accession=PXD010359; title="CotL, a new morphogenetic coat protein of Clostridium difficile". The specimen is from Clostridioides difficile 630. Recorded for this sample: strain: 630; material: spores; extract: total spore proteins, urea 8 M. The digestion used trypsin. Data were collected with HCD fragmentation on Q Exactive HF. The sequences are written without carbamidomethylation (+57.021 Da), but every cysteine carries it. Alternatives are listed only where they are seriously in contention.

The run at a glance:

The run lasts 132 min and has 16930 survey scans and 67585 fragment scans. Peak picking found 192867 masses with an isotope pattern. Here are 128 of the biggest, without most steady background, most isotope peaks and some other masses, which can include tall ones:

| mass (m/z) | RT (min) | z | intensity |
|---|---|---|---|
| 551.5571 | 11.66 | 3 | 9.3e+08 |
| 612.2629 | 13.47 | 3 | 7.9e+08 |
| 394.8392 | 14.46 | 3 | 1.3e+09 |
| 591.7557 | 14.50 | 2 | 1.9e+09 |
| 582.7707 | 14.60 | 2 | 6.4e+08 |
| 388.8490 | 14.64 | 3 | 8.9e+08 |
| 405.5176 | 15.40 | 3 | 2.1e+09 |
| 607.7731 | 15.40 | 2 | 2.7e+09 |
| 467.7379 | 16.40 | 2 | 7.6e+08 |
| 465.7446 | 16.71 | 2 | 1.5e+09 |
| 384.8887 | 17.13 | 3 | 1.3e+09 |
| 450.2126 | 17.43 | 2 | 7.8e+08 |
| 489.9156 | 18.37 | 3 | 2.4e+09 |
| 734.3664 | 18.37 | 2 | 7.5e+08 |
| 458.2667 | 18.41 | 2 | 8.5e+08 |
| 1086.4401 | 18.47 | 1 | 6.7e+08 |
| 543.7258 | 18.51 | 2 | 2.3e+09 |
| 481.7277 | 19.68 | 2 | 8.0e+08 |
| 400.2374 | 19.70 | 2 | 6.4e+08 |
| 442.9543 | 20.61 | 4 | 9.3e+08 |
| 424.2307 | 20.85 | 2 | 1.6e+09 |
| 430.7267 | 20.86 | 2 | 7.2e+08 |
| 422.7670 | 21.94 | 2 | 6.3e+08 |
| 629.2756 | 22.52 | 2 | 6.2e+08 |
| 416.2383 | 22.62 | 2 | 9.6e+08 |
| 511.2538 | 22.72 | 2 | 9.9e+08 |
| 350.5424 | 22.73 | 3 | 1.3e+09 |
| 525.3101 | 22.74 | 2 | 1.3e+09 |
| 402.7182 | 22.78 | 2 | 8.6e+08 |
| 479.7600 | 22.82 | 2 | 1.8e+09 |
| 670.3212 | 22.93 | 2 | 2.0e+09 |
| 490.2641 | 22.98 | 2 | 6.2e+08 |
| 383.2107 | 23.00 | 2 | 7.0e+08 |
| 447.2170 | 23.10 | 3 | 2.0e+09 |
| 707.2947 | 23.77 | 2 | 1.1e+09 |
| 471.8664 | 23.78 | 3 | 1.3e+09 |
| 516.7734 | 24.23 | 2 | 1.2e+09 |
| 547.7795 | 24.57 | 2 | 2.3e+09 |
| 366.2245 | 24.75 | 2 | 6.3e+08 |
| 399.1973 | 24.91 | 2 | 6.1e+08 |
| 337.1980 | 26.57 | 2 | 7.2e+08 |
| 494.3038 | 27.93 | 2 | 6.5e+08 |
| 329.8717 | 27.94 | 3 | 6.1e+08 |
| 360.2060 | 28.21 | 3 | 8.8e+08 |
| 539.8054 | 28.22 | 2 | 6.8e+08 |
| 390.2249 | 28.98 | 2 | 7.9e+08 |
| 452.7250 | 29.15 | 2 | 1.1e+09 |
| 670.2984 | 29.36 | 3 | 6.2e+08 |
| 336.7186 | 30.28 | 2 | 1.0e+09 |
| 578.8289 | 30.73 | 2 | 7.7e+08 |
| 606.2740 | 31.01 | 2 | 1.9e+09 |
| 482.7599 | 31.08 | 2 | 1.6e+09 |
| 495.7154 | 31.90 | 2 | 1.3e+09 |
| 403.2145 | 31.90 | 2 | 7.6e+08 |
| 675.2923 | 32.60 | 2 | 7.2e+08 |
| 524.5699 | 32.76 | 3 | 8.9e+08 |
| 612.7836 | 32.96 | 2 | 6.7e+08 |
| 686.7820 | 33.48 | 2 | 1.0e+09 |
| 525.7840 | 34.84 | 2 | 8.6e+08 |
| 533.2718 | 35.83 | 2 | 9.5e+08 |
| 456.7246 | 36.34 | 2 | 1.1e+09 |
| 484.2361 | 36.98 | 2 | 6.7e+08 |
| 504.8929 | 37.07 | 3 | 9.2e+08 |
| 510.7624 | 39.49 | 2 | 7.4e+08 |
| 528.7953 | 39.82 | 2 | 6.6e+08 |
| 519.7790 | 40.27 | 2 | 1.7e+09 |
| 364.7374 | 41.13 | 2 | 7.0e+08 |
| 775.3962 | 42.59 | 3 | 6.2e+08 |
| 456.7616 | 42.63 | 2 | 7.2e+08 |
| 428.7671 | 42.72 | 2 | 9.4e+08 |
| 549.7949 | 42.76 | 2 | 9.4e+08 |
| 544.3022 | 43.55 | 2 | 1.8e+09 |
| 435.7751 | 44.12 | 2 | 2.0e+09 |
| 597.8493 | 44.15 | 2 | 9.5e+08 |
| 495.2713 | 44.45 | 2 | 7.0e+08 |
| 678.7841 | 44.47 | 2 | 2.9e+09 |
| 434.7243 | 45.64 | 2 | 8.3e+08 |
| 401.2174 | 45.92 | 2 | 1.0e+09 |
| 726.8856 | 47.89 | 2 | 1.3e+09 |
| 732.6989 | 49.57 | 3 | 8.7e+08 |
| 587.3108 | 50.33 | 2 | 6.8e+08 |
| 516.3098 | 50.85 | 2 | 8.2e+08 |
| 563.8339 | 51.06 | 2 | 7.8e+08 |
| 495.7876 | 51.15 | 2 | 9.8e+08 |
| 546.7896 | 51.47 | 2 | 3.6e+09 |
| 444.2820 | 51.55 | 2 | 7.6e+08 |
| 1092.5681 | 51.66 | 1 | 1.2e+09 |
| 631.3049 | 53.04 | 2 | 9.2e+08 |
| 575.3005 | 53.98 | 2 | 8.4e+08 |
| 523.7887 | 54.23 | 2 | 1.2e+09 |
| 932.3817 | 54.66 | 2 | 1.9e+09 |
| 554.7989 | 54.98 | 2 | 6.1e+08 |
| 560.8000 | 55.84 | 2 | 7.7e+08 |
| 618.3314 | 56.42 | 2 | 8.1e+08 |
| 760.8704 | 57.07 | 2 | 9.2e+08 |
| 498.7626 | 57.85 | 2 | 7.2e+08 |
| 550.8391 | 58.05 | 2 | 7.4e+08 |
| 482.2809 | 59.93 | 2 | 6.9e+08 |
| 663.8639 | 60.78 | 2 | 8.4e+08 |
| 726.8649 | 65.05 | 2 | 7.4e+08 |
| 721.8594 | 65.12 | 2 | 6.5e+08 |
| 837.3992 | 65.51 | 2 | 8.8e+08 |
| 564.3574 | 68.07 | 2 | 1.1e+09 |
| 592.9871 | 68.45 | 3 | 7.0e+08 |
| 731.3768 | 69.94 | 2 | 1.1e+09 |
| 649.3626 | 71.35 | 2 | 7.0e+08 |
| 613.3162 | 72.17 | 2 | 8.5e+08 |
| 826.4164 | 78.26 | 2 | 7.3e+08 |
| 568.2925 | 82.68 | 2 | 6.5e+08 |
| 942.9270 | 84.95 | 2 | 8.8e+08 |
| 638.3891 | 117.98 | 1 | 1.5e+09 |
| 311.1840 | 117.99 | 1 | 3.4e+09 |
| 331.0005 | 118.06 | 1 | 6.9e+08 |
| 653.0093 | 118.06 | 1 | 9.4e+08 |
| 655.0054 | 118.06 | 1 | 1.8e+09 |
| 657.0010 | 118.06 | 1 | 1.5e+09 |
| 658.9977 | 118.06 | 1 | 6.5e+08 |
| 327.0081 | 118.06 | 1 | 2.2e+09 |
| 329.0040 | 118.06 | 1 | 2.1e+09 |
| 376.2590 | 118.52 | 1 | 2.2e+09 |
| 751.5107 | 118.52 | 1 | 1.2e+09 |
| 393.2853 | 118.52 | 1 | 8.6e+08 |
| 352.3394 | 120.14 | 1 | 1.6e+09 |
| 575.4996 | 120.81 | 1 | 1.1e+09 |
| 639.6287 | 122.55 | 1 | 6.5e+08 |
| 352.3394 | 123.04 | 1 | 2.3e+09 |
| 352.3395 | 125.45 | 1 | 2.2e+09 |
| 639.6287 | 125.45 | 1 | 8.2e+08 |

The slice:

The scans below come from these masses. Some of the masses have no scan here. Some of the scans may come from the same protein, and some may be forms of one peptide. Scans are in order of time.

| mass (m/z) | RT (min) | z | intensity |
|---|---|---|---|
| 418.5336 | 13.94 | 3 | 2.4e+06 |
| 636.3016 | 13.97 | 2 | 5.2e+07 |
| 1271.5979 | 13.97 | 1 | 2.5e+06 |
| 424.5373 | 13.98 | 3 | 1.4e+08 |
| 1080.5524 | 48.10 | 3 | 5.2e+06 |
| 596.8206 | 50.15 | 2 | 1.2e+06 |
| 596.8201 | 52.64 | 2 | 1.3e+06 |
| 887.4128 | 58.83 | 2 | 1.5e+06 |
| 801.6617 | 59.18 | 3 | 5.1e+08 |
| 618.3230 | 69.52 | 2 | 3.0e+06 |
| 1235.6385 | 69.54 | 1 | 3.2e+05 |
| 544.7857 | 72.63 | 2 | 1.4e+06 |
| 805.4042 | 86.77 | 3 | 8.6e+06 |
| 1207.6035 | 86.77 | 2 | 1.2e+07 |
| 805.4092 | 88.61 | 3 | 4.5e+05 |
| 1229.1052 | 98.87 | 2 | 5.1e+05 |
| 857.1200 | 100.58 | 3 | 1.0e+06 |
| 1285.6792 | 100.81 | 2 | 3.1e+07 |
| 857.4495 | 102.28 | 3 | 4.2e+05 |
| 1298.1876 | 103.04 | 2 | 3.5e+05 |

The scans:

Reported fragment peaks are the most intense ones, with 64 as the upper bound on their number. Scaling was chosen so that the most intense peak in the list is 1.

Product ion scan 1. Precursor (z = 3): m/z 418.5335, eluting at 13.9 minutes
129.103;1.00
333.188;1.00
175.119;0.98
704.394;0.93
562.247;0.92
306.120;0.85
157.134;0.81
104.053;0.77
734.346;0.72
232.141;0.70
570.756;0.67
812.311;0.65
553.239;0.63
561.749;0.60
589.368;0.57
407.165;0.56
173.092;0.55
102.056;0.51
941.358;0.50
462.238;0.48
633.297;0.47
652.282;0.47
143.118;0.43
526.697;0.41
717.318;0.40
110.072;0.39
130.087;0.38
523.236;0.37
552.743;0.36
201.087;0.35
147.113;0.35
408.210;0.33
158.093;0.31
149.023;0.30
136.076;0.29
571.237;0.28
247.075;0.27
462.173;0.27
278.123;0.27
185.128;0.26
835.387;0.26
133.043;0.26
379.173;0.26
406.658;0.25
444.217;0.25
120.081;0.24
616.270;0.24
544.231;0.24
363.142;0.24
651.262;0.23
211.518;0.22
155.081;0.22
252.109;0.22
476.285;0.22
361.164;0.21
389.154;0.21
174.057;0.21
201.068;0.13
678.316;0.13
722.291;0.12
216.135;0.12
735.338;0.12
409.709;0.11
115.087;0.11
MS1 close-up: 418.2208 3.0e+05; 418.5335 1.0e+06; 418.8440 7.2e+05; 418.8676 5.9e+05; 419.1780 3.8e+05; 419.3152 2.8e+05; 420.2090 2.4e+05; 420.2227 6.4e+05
Plausible peptides: {"IAD[Dehydrated]HTTGNETGR": "85%", "other": "15%"}
From: Cell surface protein (NCTC13307_02391, A0A381IAG4)
Assigned peaks: 102.056 = imm(E), 110.072 = imm(H), 157.134 = a2+, 158.093 = y1-NH3+, 175.119 = y1+, 185.128 = b2+, 232.141 = y2+, 306.120 = AD[Dehydrated]H internal, 333.188 = y3+, 407.165 = AD[Dehydrated]HT internal, 444.217 = y4-H2O+, 561.749 = y11-H2O++, 562.247 = y11-NH3++, 570.756 = y11++, 616.270 = y6-NH3+, 633.297 = y6+, 678.316 = b7+, 717.318 = y7-NH3+, 734.346 = y7+, 835.387 = y8+

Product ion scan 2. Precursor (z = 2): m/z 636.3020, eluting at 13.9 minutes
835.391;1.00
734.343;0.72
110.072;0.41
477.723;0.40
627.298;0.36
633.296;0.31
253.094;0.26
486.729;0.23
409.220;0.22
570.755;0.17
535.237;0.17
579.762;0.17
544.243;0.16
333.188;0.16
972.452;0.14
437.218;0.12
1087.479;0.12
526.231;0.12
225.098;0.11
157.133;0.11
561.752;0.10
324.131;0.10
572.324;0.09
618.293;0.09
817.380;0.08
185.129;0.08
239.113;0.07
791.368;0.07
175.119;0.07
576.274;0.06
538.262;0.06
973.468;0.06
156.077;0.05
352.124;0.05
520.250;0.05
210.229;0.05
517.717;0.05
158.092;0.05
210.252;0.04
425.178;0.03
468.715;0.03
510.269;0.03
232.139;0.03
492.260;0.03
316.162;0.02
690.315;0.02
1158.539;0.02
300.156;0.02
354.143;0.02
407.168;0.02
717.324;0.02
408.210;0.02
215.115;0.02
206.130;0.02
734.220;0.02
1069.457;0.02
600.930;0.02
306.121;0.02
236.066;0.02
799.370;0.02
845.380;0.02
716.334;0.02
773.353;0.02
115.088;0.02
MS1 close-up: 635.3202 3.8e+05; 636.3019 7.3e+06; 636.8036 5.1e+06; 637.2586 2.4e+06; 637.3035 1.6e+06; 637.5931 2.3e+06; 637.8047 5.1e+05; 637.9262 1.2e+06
Compared with scan 1, the neutral mass is about 18.01 Da heavier. The peaks in common include that scan's b2+, y1+, y2+, y3+, y6+, y7+ and y8+. Shifted by that mass, divided by the ion's charge: that scan's y11++ to 579.762.
Plausible peptides: {"IADHTTGNETGR": "99%"}
From: Cell surface protein (NCTC13307_02391, A0A381IAG4)
Assigned peaks: 110.072 = imm(H), 157.133 = a2+, 158.092 = y1-NH3+, 175.119 = y1+, 185.129 = b2+, 215.115 = y2-NH3+, 225.098 = DH-CO internal, 232.139 = y2+, 239.113 = HT internal, 253.094 = DH internal, 300.156 = b3+, 316.162 = y3-NH3+, 324.131 = ADH internal, 333.188 = y3+, 354.143 = DHT internal, 409.220 = a4+, 425.178 = ADHT internal, 437.218 = b4+, 477.723 = y9-H2O++, 486.729 = y9++, 510.269 = a5+, 520.250 = b5-H2O+, 535.237 = y10-H2O++, 538.262 = b5+, 544.243 = y10++, 570.755 = y11-H2O++, 576.274 = y5+, 579.762 = y11++, 627.298 = precursor-H2O++, 633.296 = y6+, 716.334 = y7-H2O+, 717.324 = y7-NH3+, 734.343 = y7+, 817.380 = y8-H2O+, 835.391 = y8+, 972.452 = y9+, 1087.479 = y10+

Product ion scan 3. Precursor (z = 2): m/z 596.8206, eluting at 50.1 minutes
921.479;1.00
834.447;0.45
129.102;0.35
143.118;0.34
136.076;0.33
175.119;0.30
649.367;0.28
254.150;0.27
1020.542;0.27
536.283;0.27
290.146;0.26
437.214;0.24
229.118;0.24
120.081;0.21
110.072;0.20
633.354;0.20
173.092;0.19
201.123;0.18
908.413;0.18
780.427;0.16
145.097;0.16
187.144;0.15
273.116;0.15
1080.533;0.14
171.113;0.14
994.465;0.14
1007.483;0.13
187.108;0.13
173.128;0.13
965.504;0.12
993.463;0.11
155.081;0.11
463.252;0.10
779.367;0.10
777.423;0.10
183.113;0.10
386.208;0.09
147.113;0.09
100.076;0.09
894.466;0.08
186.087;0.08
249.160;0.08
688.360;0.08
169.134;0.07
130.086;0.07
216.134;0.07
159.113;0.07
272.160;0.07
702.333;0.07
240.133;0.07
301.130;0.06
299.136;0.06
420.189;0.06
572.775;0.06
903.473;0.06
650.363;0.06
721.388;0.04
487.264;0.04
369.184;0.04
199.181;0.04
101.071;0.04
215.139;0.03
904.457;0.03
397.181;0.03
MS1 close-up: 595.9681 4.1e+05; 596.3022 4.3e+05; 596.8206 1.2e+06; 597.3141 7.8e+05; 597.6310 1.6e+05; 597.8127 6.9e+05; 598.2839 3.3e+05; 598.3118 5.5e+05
Plausible peptides: {"ATVSGQIVFDR": "99%"}
From: Cell surface protein (NCTC13307_02391, A0A381IAG4)
Assigned peaks: 101.071 = imm(Q), 120.081 = imm(F), 145.097 = a2+, 155.081 = b2-H2O+, 159.113 = VS-CO internal, 173.092 = b2+, 173.128 = TV-CO internal, 175.119 = y1+, 183.113 = TV-H2O internal, 186.087 = GQ internal, 187.108 = VS internal, 201.123 = TV internal, 254.150 = b3-H2O+, 272.160 = b3+, 273.116 = y2-NH3+, 290.146 = y2+, 420.189 = y3-NH3+, 437.214 = y3+, 536.283 = y4+, 649.367 = y5+, 777.423 = y6+, 834.447 = y7+, 903.473 = y8-H2O+, 904.457 = y8-NH3+, 921.479 = y8+, 1020.542 = y9+

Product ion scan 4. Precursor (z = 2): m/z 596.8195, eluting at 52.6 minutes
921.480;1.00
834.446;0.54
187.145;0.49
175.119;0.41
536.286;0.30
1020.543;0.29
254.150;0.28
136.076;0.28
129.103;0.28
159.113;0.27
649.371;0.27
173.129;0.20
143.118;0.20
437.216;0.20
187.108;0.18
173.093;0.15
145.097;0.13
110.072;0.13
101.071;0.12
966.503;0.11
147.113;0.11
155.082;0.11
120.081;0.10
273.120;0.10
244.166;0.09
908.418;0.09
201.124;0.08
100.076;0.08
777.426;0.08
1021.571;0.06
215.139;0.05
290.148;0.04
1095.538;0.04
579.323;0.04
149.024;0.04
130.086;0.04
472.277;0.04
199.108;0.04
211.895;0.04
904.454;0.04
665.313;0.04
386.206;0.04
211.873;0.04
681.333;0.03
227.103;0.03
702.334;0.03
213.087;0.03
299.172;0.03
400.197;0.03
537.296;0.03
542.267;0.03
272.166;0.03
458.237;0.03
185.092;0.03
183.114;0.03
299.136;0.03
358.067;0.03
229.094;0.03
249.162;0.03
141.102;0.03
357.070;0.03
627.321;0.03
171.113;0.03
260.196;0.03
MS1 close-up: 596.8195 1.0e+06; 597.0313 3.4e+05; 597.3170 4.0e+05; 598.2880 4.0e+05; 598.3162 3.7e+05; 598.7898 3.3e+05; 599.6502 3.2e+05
Same precursor as scan 3, but 2 min later. Shared peaks include scan 3's y2+, y3+, y4+, y5+, y6+, y7+, y8+ and y9+.
Plausible peptides: {"ATVSGQIVFDR": "99%"}
From: Cell surface protein (NCTC13307_02391, A0A381IAG4)
Assigned peaks: 101.071 = imm(Q), 120.081 = imm(F), 145.097 = a2+, 155.082 = b2-H2O+, 159.113 = VS-CO internal, 173.093 = b2+, 173.129 = TV-CO internal, 175.119 = y1+, 183.114 = TV-H2O internal, 187.108 = VS internal, 201.124 = TV internal, 244.166 = a3+, 254.150 = b3-H2O+, 272.166 = b3+, 273.120 = y2-NH3+, 290.148 = y2+, 299.172 = GQI internal, 386.206 = SGQI internal, 437.216 = y3+, 536.286 = y4+, 649.371 = y5+, 777.426 = y6+, 834.446 = y7+, 904.454 = y8-NH3+, 921.480 = y8+, 1020.543 = y9+

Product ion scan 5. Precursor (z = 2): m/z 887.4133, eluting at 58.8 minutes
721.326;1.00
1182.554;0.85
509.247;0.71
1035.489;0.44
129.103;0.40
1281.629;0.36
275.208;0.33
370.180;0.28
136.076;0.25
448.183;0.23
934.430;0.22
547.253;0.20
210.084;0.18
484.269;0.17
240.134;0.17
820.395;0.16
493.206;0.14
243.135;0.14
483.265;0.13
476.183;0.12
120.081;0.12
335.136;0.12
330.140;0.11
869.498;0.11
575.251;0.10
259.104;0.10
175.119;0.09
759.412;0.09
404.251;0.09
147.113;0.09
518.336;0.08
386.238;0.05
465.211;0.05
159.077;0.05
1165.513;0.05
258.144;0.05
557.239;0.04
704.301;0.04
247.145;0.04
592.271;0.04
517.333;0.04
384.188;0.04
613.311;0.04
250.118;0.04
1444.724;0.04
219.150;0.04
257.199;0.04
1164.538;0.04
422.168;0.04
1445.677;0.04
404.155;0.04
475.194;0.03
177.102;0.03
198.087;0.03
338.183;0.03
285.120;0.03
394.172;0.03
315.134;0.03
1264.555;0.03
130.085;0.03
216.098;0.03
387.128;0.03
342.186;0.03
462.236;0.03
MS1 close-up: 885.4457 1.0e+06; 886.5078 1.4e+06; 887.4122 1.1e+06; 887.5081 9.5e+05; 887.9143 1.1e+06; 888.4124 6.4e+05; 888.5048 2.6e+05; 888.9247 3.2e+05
Plausible peptides: {"ASGNYVFTNVPDGNYR": "99%"}
From: Cell surface protein (NCTC13307_02391, A0A381IAG4)
Assigned peaks: 120.081 = imm(F), 136.076 = imm(Y), 159.077 = b2+, 175.119 = y1+, 198.087 = b3-H2O+, 216.098 = b3+, 219.150 = VF-CO internal, 247.145 = VF internal, 259.104 = SGN internal, 330.140 = b4+, 335.136 = GNY internal, 338.183 = y2+, 422.168 = SGNY internal, 462.236 = VFTN internal, 465.211 = a5+, 475.194 = b5-H2O+, 476.183 = b5-NH3+, 493.206 = b5+, 509.247 = y4+, 575.251 = b6-NH3+, 592.271 = b6+, 704.301 = y6-NH3+, 721.326 = y6+, 820.395 = y7+, 934.430 = y8+, 1035.489 = y9+, 1164.538 = y10-H2O+, 1165.513 = y10-NH3+, 1182.554 = y10+, 1281.629 = y11+

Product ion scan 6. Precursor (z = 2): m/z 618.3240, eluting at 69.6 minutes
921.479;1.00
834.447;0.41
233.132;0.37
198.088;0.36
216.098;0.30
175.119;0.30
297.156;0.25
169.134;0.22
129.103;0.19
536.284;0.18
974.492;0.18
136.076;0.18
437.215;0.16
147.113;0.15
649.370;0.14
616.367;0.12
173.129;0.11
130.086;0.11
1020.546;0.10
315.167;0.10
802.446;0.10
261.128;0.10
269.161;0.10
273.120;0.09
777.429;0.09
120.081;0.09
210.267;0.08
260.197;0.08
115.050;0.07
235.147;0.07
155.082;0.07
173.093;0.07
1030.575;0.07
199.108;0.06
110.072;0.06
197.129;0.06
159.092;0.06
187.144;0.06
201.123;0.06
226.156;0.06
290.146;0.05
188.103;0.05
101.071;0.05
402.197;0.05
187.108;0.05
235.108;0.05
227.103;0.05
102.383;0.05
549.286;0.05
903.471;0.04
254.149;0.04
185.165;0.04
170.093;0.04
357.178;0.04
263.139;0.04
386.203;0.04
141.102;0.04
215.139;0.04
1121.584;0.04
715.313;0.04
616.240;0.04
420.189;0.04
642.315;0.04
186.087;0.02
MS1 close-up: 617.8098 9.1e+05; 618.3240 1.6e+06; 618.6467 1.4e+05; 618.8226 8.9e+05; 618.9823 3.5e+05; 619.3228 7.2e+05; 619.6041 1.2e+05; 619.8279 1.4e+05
Compared with scan 3, this peptide measures about 43.01 Da heavier. Recurring here: that scan's y2+, y3+, y4+, y5+, y6+, y7+, y8+ and y9+. Moved by the same mass: that scan's b2+ to 216.098, b3+ to 315.167.
Plausible peptides: {"[Carbamyl]-ATVSGQIVFDR": "85%", "other": "15%"}
From: Cell surface protein (NCTC13307_02391, A0A381IAG4)
Assigned peaks: 101.071 = imm(Q), 115.050 = b1+, 120.081 = imm(F), 173.129 = TV-CO internal, 175.119 = y1+, 186.087 = GQ internal, 187.108 = VS internal, 188.103 = a2+, 198.088 = b2-H2O+, 201.123 = TV internal, 216.098 = b2+, 273.120 = y2-NH3+, 290.146 = y2+, 297.156 = b3-H2O+, 315.167 = b3+, 386.203 = SGQI internal, 402.197 = b4+, 420.189 = y3-NH3+, 437.215 = y3+, 536.284 = y4+, 649.370 = y5+, 777.429 = y6+, 834.447 = y7+, 903.471 = y8-H2O+, 921.479 = y8+, 1020.546 = y9+

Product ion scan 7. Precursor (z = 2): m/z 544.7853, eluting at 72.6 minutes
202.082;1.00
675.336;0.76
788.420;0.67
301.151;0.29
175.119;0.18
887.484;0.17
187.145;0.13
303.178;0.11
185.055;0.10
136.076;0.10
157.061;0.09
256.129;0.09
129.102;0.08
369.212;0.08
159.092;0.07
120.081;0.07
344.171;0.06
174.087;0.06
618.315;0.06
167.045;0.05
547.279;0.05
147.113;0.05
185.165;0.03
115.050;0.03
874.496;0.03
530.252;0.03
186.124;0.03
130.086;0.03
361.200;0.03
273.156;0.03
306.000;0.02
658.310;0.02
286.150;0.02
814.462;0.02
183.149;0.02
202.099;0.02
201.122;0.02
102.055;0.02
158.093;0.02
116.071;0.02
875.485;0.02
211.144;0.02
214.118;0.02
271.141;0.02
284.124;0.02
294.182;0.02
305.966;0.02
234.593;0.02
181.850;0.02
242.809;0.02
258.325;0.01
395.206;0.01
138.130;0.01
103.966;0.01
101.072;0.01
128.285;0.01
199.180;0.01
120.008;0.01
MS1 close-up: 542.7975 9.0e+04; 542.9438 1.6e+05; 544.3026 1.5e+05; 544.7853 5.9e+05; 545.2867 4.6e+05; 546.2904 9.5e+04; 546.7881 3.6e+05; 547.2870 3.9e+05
Plausible peptides: {"SNVIGAWWR": "99%"}
From: Cell surface protein (NCTC13307_02391, A0A381IAG4)
Assigned peaks: 158.093 = y1-NH3+, 159.092 = imm(W), 174.087 = a2+, 175.119 = y1+, 185.055 = b2-NH3+, 186.124 = NV-CO internal, 202.082 = b2+, 214.118 = NV internal, 273.156 = a3+, 284.124 = b3-NH3+, 301.151 = b3+, 344.171 = y2-NH3+, 361.200 = y2+, 530.252 = y3-NH3+, 547.279 = y3+, 618.315 = y4+, 658.310 = y5-NH3+, 675.336 = y5+, 788.420 = y6+, 887.484 = y7+

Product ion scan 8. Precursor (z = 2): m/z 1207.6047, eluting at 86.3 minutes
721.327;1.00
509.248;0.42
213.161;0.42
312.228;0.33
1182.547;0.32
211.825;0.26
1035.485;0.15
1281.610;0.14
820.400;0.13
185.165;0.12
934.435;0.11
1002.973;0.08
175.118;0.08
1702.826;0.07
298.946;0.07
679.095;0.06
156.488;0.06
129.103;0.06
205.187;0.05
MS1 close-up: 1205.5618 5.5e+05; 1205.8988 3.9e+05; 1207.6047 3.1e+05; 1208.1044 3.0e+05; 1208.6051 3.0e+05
Relative to scan 5, the neutral mass is about 640.38 Da heavier. The peaks in common include that scan's y1+, y4+, y6+, y7+, y8+, y9+, y10+ and y11+.
Plausible peptides: {"LVVLTDASGNYVFTNVPDGNYR": "90%"}
From: Cell surface protein (NCTC13307_02391, A0A381IAG4)
Assigned peaks: 175.118 = y1+, 185.165 = a2+, 213.161 = b2+, 312.228 = b3+, 509.248 = y4+, 721.327 = y6+, 820.400 = y7+, 934.435 = y8+, 1035.485 = y9+, 1182.547 = y10+, 1281.610 = y11+

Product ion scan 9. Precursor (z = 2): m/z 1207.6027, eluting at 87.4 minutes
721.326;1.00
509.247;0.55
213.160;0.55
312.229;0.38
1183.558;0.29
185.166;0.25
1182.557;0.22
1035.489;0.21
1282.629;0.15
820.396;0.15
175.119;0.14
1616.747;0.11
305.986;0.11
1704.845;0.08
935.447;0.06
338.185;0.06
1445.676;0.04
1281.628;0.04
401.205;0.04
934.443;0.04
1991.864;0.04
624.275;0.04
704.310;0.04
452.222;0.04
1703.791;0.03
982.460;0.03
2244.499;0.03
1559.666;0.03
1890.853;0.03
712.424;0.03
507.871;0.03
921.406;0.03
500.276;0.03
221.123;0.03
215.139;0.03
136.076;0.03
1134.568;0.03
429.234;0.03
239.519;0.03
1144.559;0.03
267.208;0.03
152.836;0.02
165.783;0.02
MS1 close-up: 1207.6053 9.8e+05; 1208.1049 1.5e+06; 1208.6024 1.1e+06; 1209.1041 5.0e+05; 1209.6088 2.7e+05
The same precursor as scan 8. Recurring here: that scan's y1+, y4+, y6+, y7+, y8+, y9+, y10+ and y11+.
Plausible peptides: {"LVVLTDASGNYVFTNVPDGNYR": "99%"}
From: Cell surface protein (NCTC13307_02391, A0A381IAG4)
Assigned peaks: 136.076 = imm(Y), 175.119 = y1+, 185.166 = a2+, 213.160 = b2+, 215.139 = LT internal, 312.229 = b3+, 338.185 = y2+, 401.205 = LTDA internal, 429.234 = VLTD internal, 452.222 = y3+, 509.247 = y4+, 624.275 = y5+, 712.424 = b7+, 721.326 = y6+, 820.396 = y7+, 934.443 = y8+, 1035.489 = y9+, 1182.557 = y10+, 1183.558 = y10+ isotope, 1281.628 = y11+

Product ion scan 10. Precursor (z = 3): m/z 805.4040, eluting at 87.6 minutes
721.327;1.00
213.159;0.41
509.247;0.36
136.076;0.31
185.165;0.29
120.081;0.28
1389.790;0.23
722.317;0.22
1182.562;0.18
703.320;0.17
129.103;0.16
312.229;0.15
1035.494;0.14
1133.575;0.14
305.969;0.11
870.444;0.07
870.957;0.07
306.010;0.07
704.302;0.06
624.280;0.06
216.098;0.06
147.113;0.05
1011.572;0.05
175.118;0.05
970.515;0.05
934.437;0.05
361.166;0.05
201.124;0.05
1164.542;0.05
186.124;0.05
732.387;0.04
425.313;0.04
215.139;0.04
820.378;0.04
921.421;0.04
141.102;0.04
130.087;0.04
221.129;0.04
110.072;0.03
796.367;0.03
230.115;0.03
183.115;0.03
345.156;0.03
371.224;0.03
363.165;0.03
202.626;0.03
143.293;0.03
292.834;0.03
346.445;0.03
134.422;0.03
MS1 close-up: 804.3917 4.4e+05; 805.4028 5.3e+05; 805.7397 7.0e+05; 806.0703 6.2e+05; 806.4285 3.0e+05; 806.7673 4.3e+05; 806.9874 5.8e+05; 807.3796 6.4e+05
The same neutral mass as scan 9, in a different charge state and at about the same time. Recurring here: that scan's b3+, y1+, y4+, y5+, y6+, y8+, y9+ and y10+.
Plausible peptides: {"LVVLTDASGNYVFTNVPDGNYR": "99%"}
From: Cell surface protein (NCTC13307_02391, A0A381IAG4)
Assigned peaks: 120.081 = imm(F), 136.076 = imm(Y), 175.118 = y1+, 185.165 = a2+, 213.159 = b2+, 215.139 = LT internal, 216.098 = TN internal, 312.229 = b3+, 345.156 = FTN-H2O internal, 361.166 = y6++, 363.165 = FTN internal, 425.313 = b4+, 509.247 = y4+, 624.280 = y5+, 703.320 = y6-H2O+, 704.302 = y6-NH3+, 721.327 = y6+, 934.437 = y8+, 970.515 = b10+, 1035.494 = y9+, 1133.575 = b11+, 1164.542 = y10-H2O+, 1182.562 = y10+

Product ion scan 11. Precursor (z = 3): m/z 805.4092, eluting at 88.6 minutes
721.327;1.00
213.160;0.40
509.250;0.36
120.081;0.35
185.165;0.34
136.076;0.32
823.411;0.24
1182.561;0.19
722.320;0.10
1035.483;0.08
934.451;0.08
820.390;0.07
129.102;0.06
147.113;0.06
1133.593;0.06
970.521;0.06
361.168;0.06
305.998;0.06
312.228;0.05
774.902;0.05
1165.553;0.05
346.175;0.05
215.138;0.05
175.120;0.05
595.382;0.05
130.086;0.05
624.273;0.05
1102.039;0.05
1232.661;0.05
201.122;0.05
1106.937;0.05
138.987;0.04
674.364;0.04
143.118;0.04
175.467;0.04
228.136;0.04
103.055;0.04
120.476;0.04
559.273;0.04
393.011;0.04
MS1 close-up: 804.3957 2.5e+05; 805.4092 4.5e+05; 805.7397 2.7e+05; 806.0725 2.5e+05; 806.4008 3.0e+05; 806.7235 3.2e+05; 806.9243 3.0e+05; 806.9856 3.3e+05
The same neutral mass as scan 8, at another charge, but 2 min later. Recurring here: scan 8's b3+, y1+, y4+, y6+, y7+, y8+, y9+ and y10+.
Plausible peptides: {"LVVLTDASGNYVFTNVPDGNYR": "90%"}
From: Cell surface protein (NCTC13307_02391, A0A381IAG4)
Assigned peaks: 120.081 = imm(F), 136.076 = imm(Y), 175.120 = y1+, 185.165 = a2+, 213.160 = b2+, 215.138 = LT internal, 312.228 = b3+, 361.168 = y6++, 509.250 = y4+, 624.273 = y5+, 721.327 = y6+, 820.390 = y7+, 934.451 = y8+, 970.521 = b10+, 1035.483 = y9+, 1133.593 = b11+, 1182.561 = y10+, 1232.661 = b12+

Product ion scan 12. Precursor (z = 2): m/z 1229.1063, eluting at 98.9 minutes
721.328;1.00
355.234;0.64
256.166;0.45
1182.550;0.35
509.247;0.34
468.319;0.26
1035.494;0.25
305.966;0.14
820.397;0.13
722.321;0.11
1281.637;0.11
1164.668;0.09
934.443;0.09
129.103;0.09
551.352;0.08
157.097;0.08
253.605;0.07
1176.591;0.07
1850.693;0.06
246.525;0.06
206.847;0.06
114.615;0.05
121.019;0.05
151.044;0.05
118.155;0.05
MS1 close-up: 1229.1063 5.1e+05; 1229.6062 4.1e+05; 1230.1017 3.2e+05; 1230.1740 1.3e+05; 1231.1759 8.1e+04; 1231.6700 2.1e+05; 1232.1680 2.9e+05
Against scan 11, this peptide measures about 42.99 Da heavier. The peaks in common include scan 11's y4+, y6+, y7+, y8+, y9+ and y10+. Shifted by that mass: scan 11's b11+ to 1176.591.
Plausible peptides: {"[Carbamyl]-LVVLTDASGNYVFTNVPDGNYR": "90%"}
From: Cell surface protein (NCTC13307_02391, A0A381IAG4)
Assigned peaks: 129.103 = a1+, 157.097 = b1+, 256.166 = b2+, 355.234 = b3+, 468.319 = b4+, 509.247 = y4+, 551.352 = b5-H2O+, 721.328 = y6+, 820.397 = y7+, 934.443 = y8+, 1035.494 = y9+, 1176.591 = b11+, 1182.550 = y10+, 1281.637 = y11+

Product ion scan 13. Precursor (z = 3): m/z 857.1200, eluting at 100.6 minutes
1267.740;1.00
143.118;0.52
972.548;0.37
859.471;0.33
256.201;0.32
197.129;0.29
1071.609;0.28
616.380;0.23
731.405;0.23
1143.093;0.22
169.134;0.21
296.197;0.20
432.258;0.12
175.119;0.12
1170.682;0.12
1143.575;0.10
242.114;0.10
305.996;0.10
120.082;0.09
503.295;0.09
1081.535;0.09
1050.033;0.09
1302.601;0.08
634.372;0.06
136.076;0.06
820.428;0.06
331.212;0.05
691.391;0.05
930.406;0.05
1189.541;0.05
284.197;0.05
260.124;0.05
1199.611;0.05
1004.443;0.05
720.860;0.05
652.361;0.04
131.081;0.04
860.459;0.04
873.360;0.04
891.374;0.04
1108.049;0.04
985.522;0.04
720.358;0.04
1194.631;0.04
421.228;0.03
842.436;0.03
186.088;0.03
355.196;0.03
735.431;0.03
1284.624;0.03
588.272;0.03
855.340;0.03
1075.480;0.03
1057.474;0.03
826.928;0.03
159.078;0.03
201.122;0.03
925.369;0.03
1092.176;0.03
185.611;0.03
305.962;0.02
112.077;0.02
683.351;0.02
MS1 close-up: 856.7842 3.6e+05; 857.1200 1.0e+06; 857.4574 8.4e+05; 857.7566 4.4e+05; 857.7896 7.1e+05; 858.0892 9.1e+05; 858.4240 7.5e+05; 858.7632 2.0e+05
Plausible peptides: {"SATIDSGDSGIANIPVVLQDIATGVR": "99%"}
From: Cell surface protein (NCTC13307_02391, A0A381IAG4)
Assigned peaks: 131.081 = a2+, 159.078 = b2+, 169.134 = PV-CO internal, 175.119 = y1+, 186.088 = AN internal, 197.129 = PV internal, 242.114 = b3-H2O+, 260.124 = b3+, 296.197 = PVV internal, 331.212 = y3+, 355.196 = b4-H2O+, 421.228 = y8-H2O++, 432.258 = y4+, 503.295 = y5+, 616.380 = y6+, 634.372 = y12++, 731.405 = y7+, 842.436 = y8-NH3+, 859.471 = y8+, 873.360 = b10-H2O+, 891.374 = b10+, 972.548 = y9+, 1004.443 = b11+, 1057.474 = b12-H2O+, 1071.609 = y10+, 1075.480 = b12+, 1170.682 = y11+, 1189.541 = b13+, 1267.740 = y12+, 1284.624 = b14-H2O+, 1302.601 = b14+

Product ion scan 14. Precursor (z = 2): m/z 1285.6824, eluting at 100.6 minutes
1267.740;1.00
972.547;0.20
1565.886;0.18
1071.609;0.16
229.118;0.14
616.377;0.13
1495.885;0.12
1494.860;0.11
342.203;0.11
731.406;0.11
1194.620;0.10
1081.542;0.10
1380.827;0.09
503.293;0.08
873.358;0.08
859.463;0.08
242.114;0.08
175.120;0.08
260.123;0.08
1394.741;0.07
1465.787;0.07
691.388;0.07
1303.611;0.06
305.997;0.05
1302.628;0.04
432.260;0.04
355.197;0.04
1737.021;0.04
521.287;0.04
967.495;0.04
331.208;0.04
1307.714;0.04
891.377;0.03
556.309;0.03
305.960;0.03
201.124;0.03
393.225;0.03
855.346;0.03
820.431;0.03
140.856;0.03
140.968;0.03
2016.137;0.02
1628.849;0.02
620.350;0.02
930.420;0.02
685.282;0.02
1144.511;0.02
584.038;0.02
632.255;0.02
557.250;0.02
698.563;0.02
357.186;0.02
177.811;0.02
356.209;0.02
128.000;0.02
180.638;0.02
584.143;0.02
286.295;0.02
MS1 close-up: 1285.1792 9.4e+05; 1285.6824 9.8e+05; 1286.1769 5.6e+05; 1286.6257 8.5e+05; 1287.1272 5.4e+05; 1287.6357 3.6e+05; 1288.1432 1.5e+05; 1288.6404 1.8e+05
Plausible peptides: {"SATIDSGDSGIANIPVVLQDIATGVR at M+1": "99%"}
From: Cell surface protein (NCTC13307_02391, A0A381IAG4)
Assigned peaks: 175.120 = y1+, 201.124 = ID-CO internal, 229.118 = ID internal, 242.114 = b3-H2O+, 260.123 = b3+, 331.208 = y3+, 355.197 = b4-H2O+, 432.260 = y4+, 503.293 = y5+, 557.250 = b6-H2O+, 616.377 = y6+, 731.406 = y7+, 859.463 = y8+, 873.358 = b10-H2O+, 891.377 = b10+, 972.547 = y9+, 1071.609 = y10+, 1267.740 = y12+, 1302.628 = b14+, 1380.827 = y13+, 1494.860 = y14+, 1565.886 = y15+

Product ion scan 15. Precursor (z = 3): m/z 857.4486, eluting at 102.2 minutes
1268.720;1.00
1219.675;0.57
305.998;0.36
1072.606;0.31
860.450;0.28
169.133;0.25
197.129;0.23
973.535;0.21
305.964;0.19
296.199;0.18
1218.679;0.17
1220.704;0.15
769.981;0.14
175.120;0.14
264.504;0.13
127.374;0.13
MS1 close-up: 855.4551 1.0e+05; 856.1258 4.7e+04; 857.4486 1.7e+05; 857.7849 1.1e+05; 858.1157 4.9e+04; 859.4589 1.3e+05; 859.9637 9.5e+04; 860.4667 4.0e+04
Relative to scan 13, the neutral mass is about 0.99 Da heavier. The peaks in common include that scan's y1+. Shifted by that mass: scan 13's y8+ to 860.450, y9+ to 973.535, y10+ to 1072.606, y12+ to 1268.720.
Plausible peptides: {"SATIDSGDSGIANIPVVLQ[Deamidated]DIATGVR": "55%", "other": "45%"}
From: Cell surface protein (NCTC13307_02391, A0A381IAG4), if the peptide is right
Assigned peaks: 169.133 = PV-CO internal, 175.120 = y1+, 197.129 = PV internal, 296.199 = PVV internal, 860.450 = y8+, 973.535 = y9+, 1072.606 = y10+, 1268.720 = y12+

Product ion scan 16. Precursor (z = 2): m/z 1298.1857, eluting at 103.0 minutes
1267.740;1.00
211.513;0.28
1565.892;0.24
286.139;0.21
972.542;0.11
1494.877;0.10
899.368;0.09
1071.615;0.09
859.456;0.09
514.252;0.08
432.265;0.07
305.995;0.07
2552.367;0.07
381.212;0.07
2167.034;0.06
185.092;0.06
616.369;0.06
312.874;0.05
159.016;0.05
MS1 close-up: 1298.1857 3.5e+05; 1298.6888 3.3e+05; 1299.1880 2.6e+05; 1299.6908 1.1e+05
Plausible peptides: {"[Delta:H(2)C(2)]-SATIDSGDSGIANIPVVLQDIATGVR": "40%", "other": "60%"}
From: Cell surface protein (NCTC13307_02391, A0A381IAG4), if the peptide is right
Assigned peaks: 185.092 = b2+, 286.139 = b3+, 381.212 = b4-H2O+, 432.265 = y4+, 514.252 = b5+, 616.369 = y6+, 859.456 = y8+, 899.368 = b10-H2O+, 972.542 = y9+, 1071.615 = y10+, 1267.740 = y12+, 1494.877 = y14+, 1565.892 = y15+

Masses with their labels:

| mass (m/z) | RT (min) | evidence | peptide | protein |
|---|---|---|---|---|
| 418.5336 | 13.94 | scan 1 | IAD[Dehydrated]HTTGNETGR | Cell surface protein (A0A381IAG4) |
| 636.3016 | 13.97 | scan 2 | IADHTTGNETGR | Cell surface protein (A0A381IAG4) |
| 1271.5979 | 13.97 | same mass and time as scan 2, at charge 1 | IADHTTGNETGR | Cell surface protein (A0A381IAG4) |
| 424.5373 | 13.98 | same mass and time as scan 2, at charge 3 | IADHTTGNETGR | Cell surface protein (A0A381IAG4) |
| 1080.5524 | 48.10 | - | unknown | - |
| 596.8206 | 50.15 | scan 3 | ATVSGQIVFDR | Cell surface protein (A0A381IAG4) |
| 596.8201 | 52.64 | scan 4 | ATVSGQIVFDR | Cell surface protein (A0A381IAG4) |
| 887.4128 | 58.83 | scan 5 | ASGNYVFTNVPDGNYR | Cell surface protein (A0A381IAG4) |
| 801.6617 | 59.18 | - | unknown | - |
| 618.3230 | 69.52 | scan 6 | [Carbamyl]-ATVSGQIVFDR | Cell surface protein (A0A381IAG4) |
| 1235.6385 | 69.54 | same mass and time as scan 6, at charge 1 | [Carbamyl]-ATVSGQIVFDR | Cell surface protein (A0A381IAG4) |
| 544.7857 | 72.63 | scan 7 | SNVIGAWWR | Cell surface protein (A0A381IAG4) |
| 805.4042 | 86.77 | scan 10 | LVVLTDASGNYVFTNVPDGNYR | Cell surface protein (A0A381IAG4) |
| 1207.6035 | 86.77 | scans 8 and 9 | LVVLTDASGNYVFTNVPDGNYR | Cell surface protein (A0A381IAG4) |
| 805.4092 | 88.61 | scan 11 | LVVLTDASGNYVFTNVPDGNYR | Cell surface protein (A0A381IAG4) |
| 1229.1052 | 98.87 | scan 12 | [Carbamyl]-LVVLTDASGNYVFTNVPDGNYR | Cell surface protein (A0A381IAG4) |
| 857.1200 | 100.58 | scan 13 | SATIDSGDSGIANIPVVLQDIATGVR | Cell surface protein (A0A381IAG4) |
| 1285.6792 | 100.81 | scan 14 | SATIDSGDSGIANIPVVLQDIATGVR at M+1 | Cell surface protein (A0A381IAG4) |
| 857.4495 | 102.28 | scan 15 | SATIDSGDSGIANIPVVLQ[Deamidated]DIATGVR (uncertain) | Cell surface protein (A0A381IAG4), if the peptide is right |
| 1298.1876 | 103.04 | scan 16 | [Delta:H(2)C(2)]-SATIDSGDSGIANIPVVLQDIATGVR (only a guess) | Cell surface protein (A0A381IAG4), if the peptide is right |

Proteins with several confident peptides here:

- Scans 1, 2, 3, 4, 5, 6, 7, 8, 9, 10, 11, 12, 13 and 14: 6 peptides of Cell surface protein (NCTC13307_02391, A0A381IAG4). These scans cover residues 2-12, 15-62 and 217-237 of its 513 residues. Scans 15 and 16 may belong here too.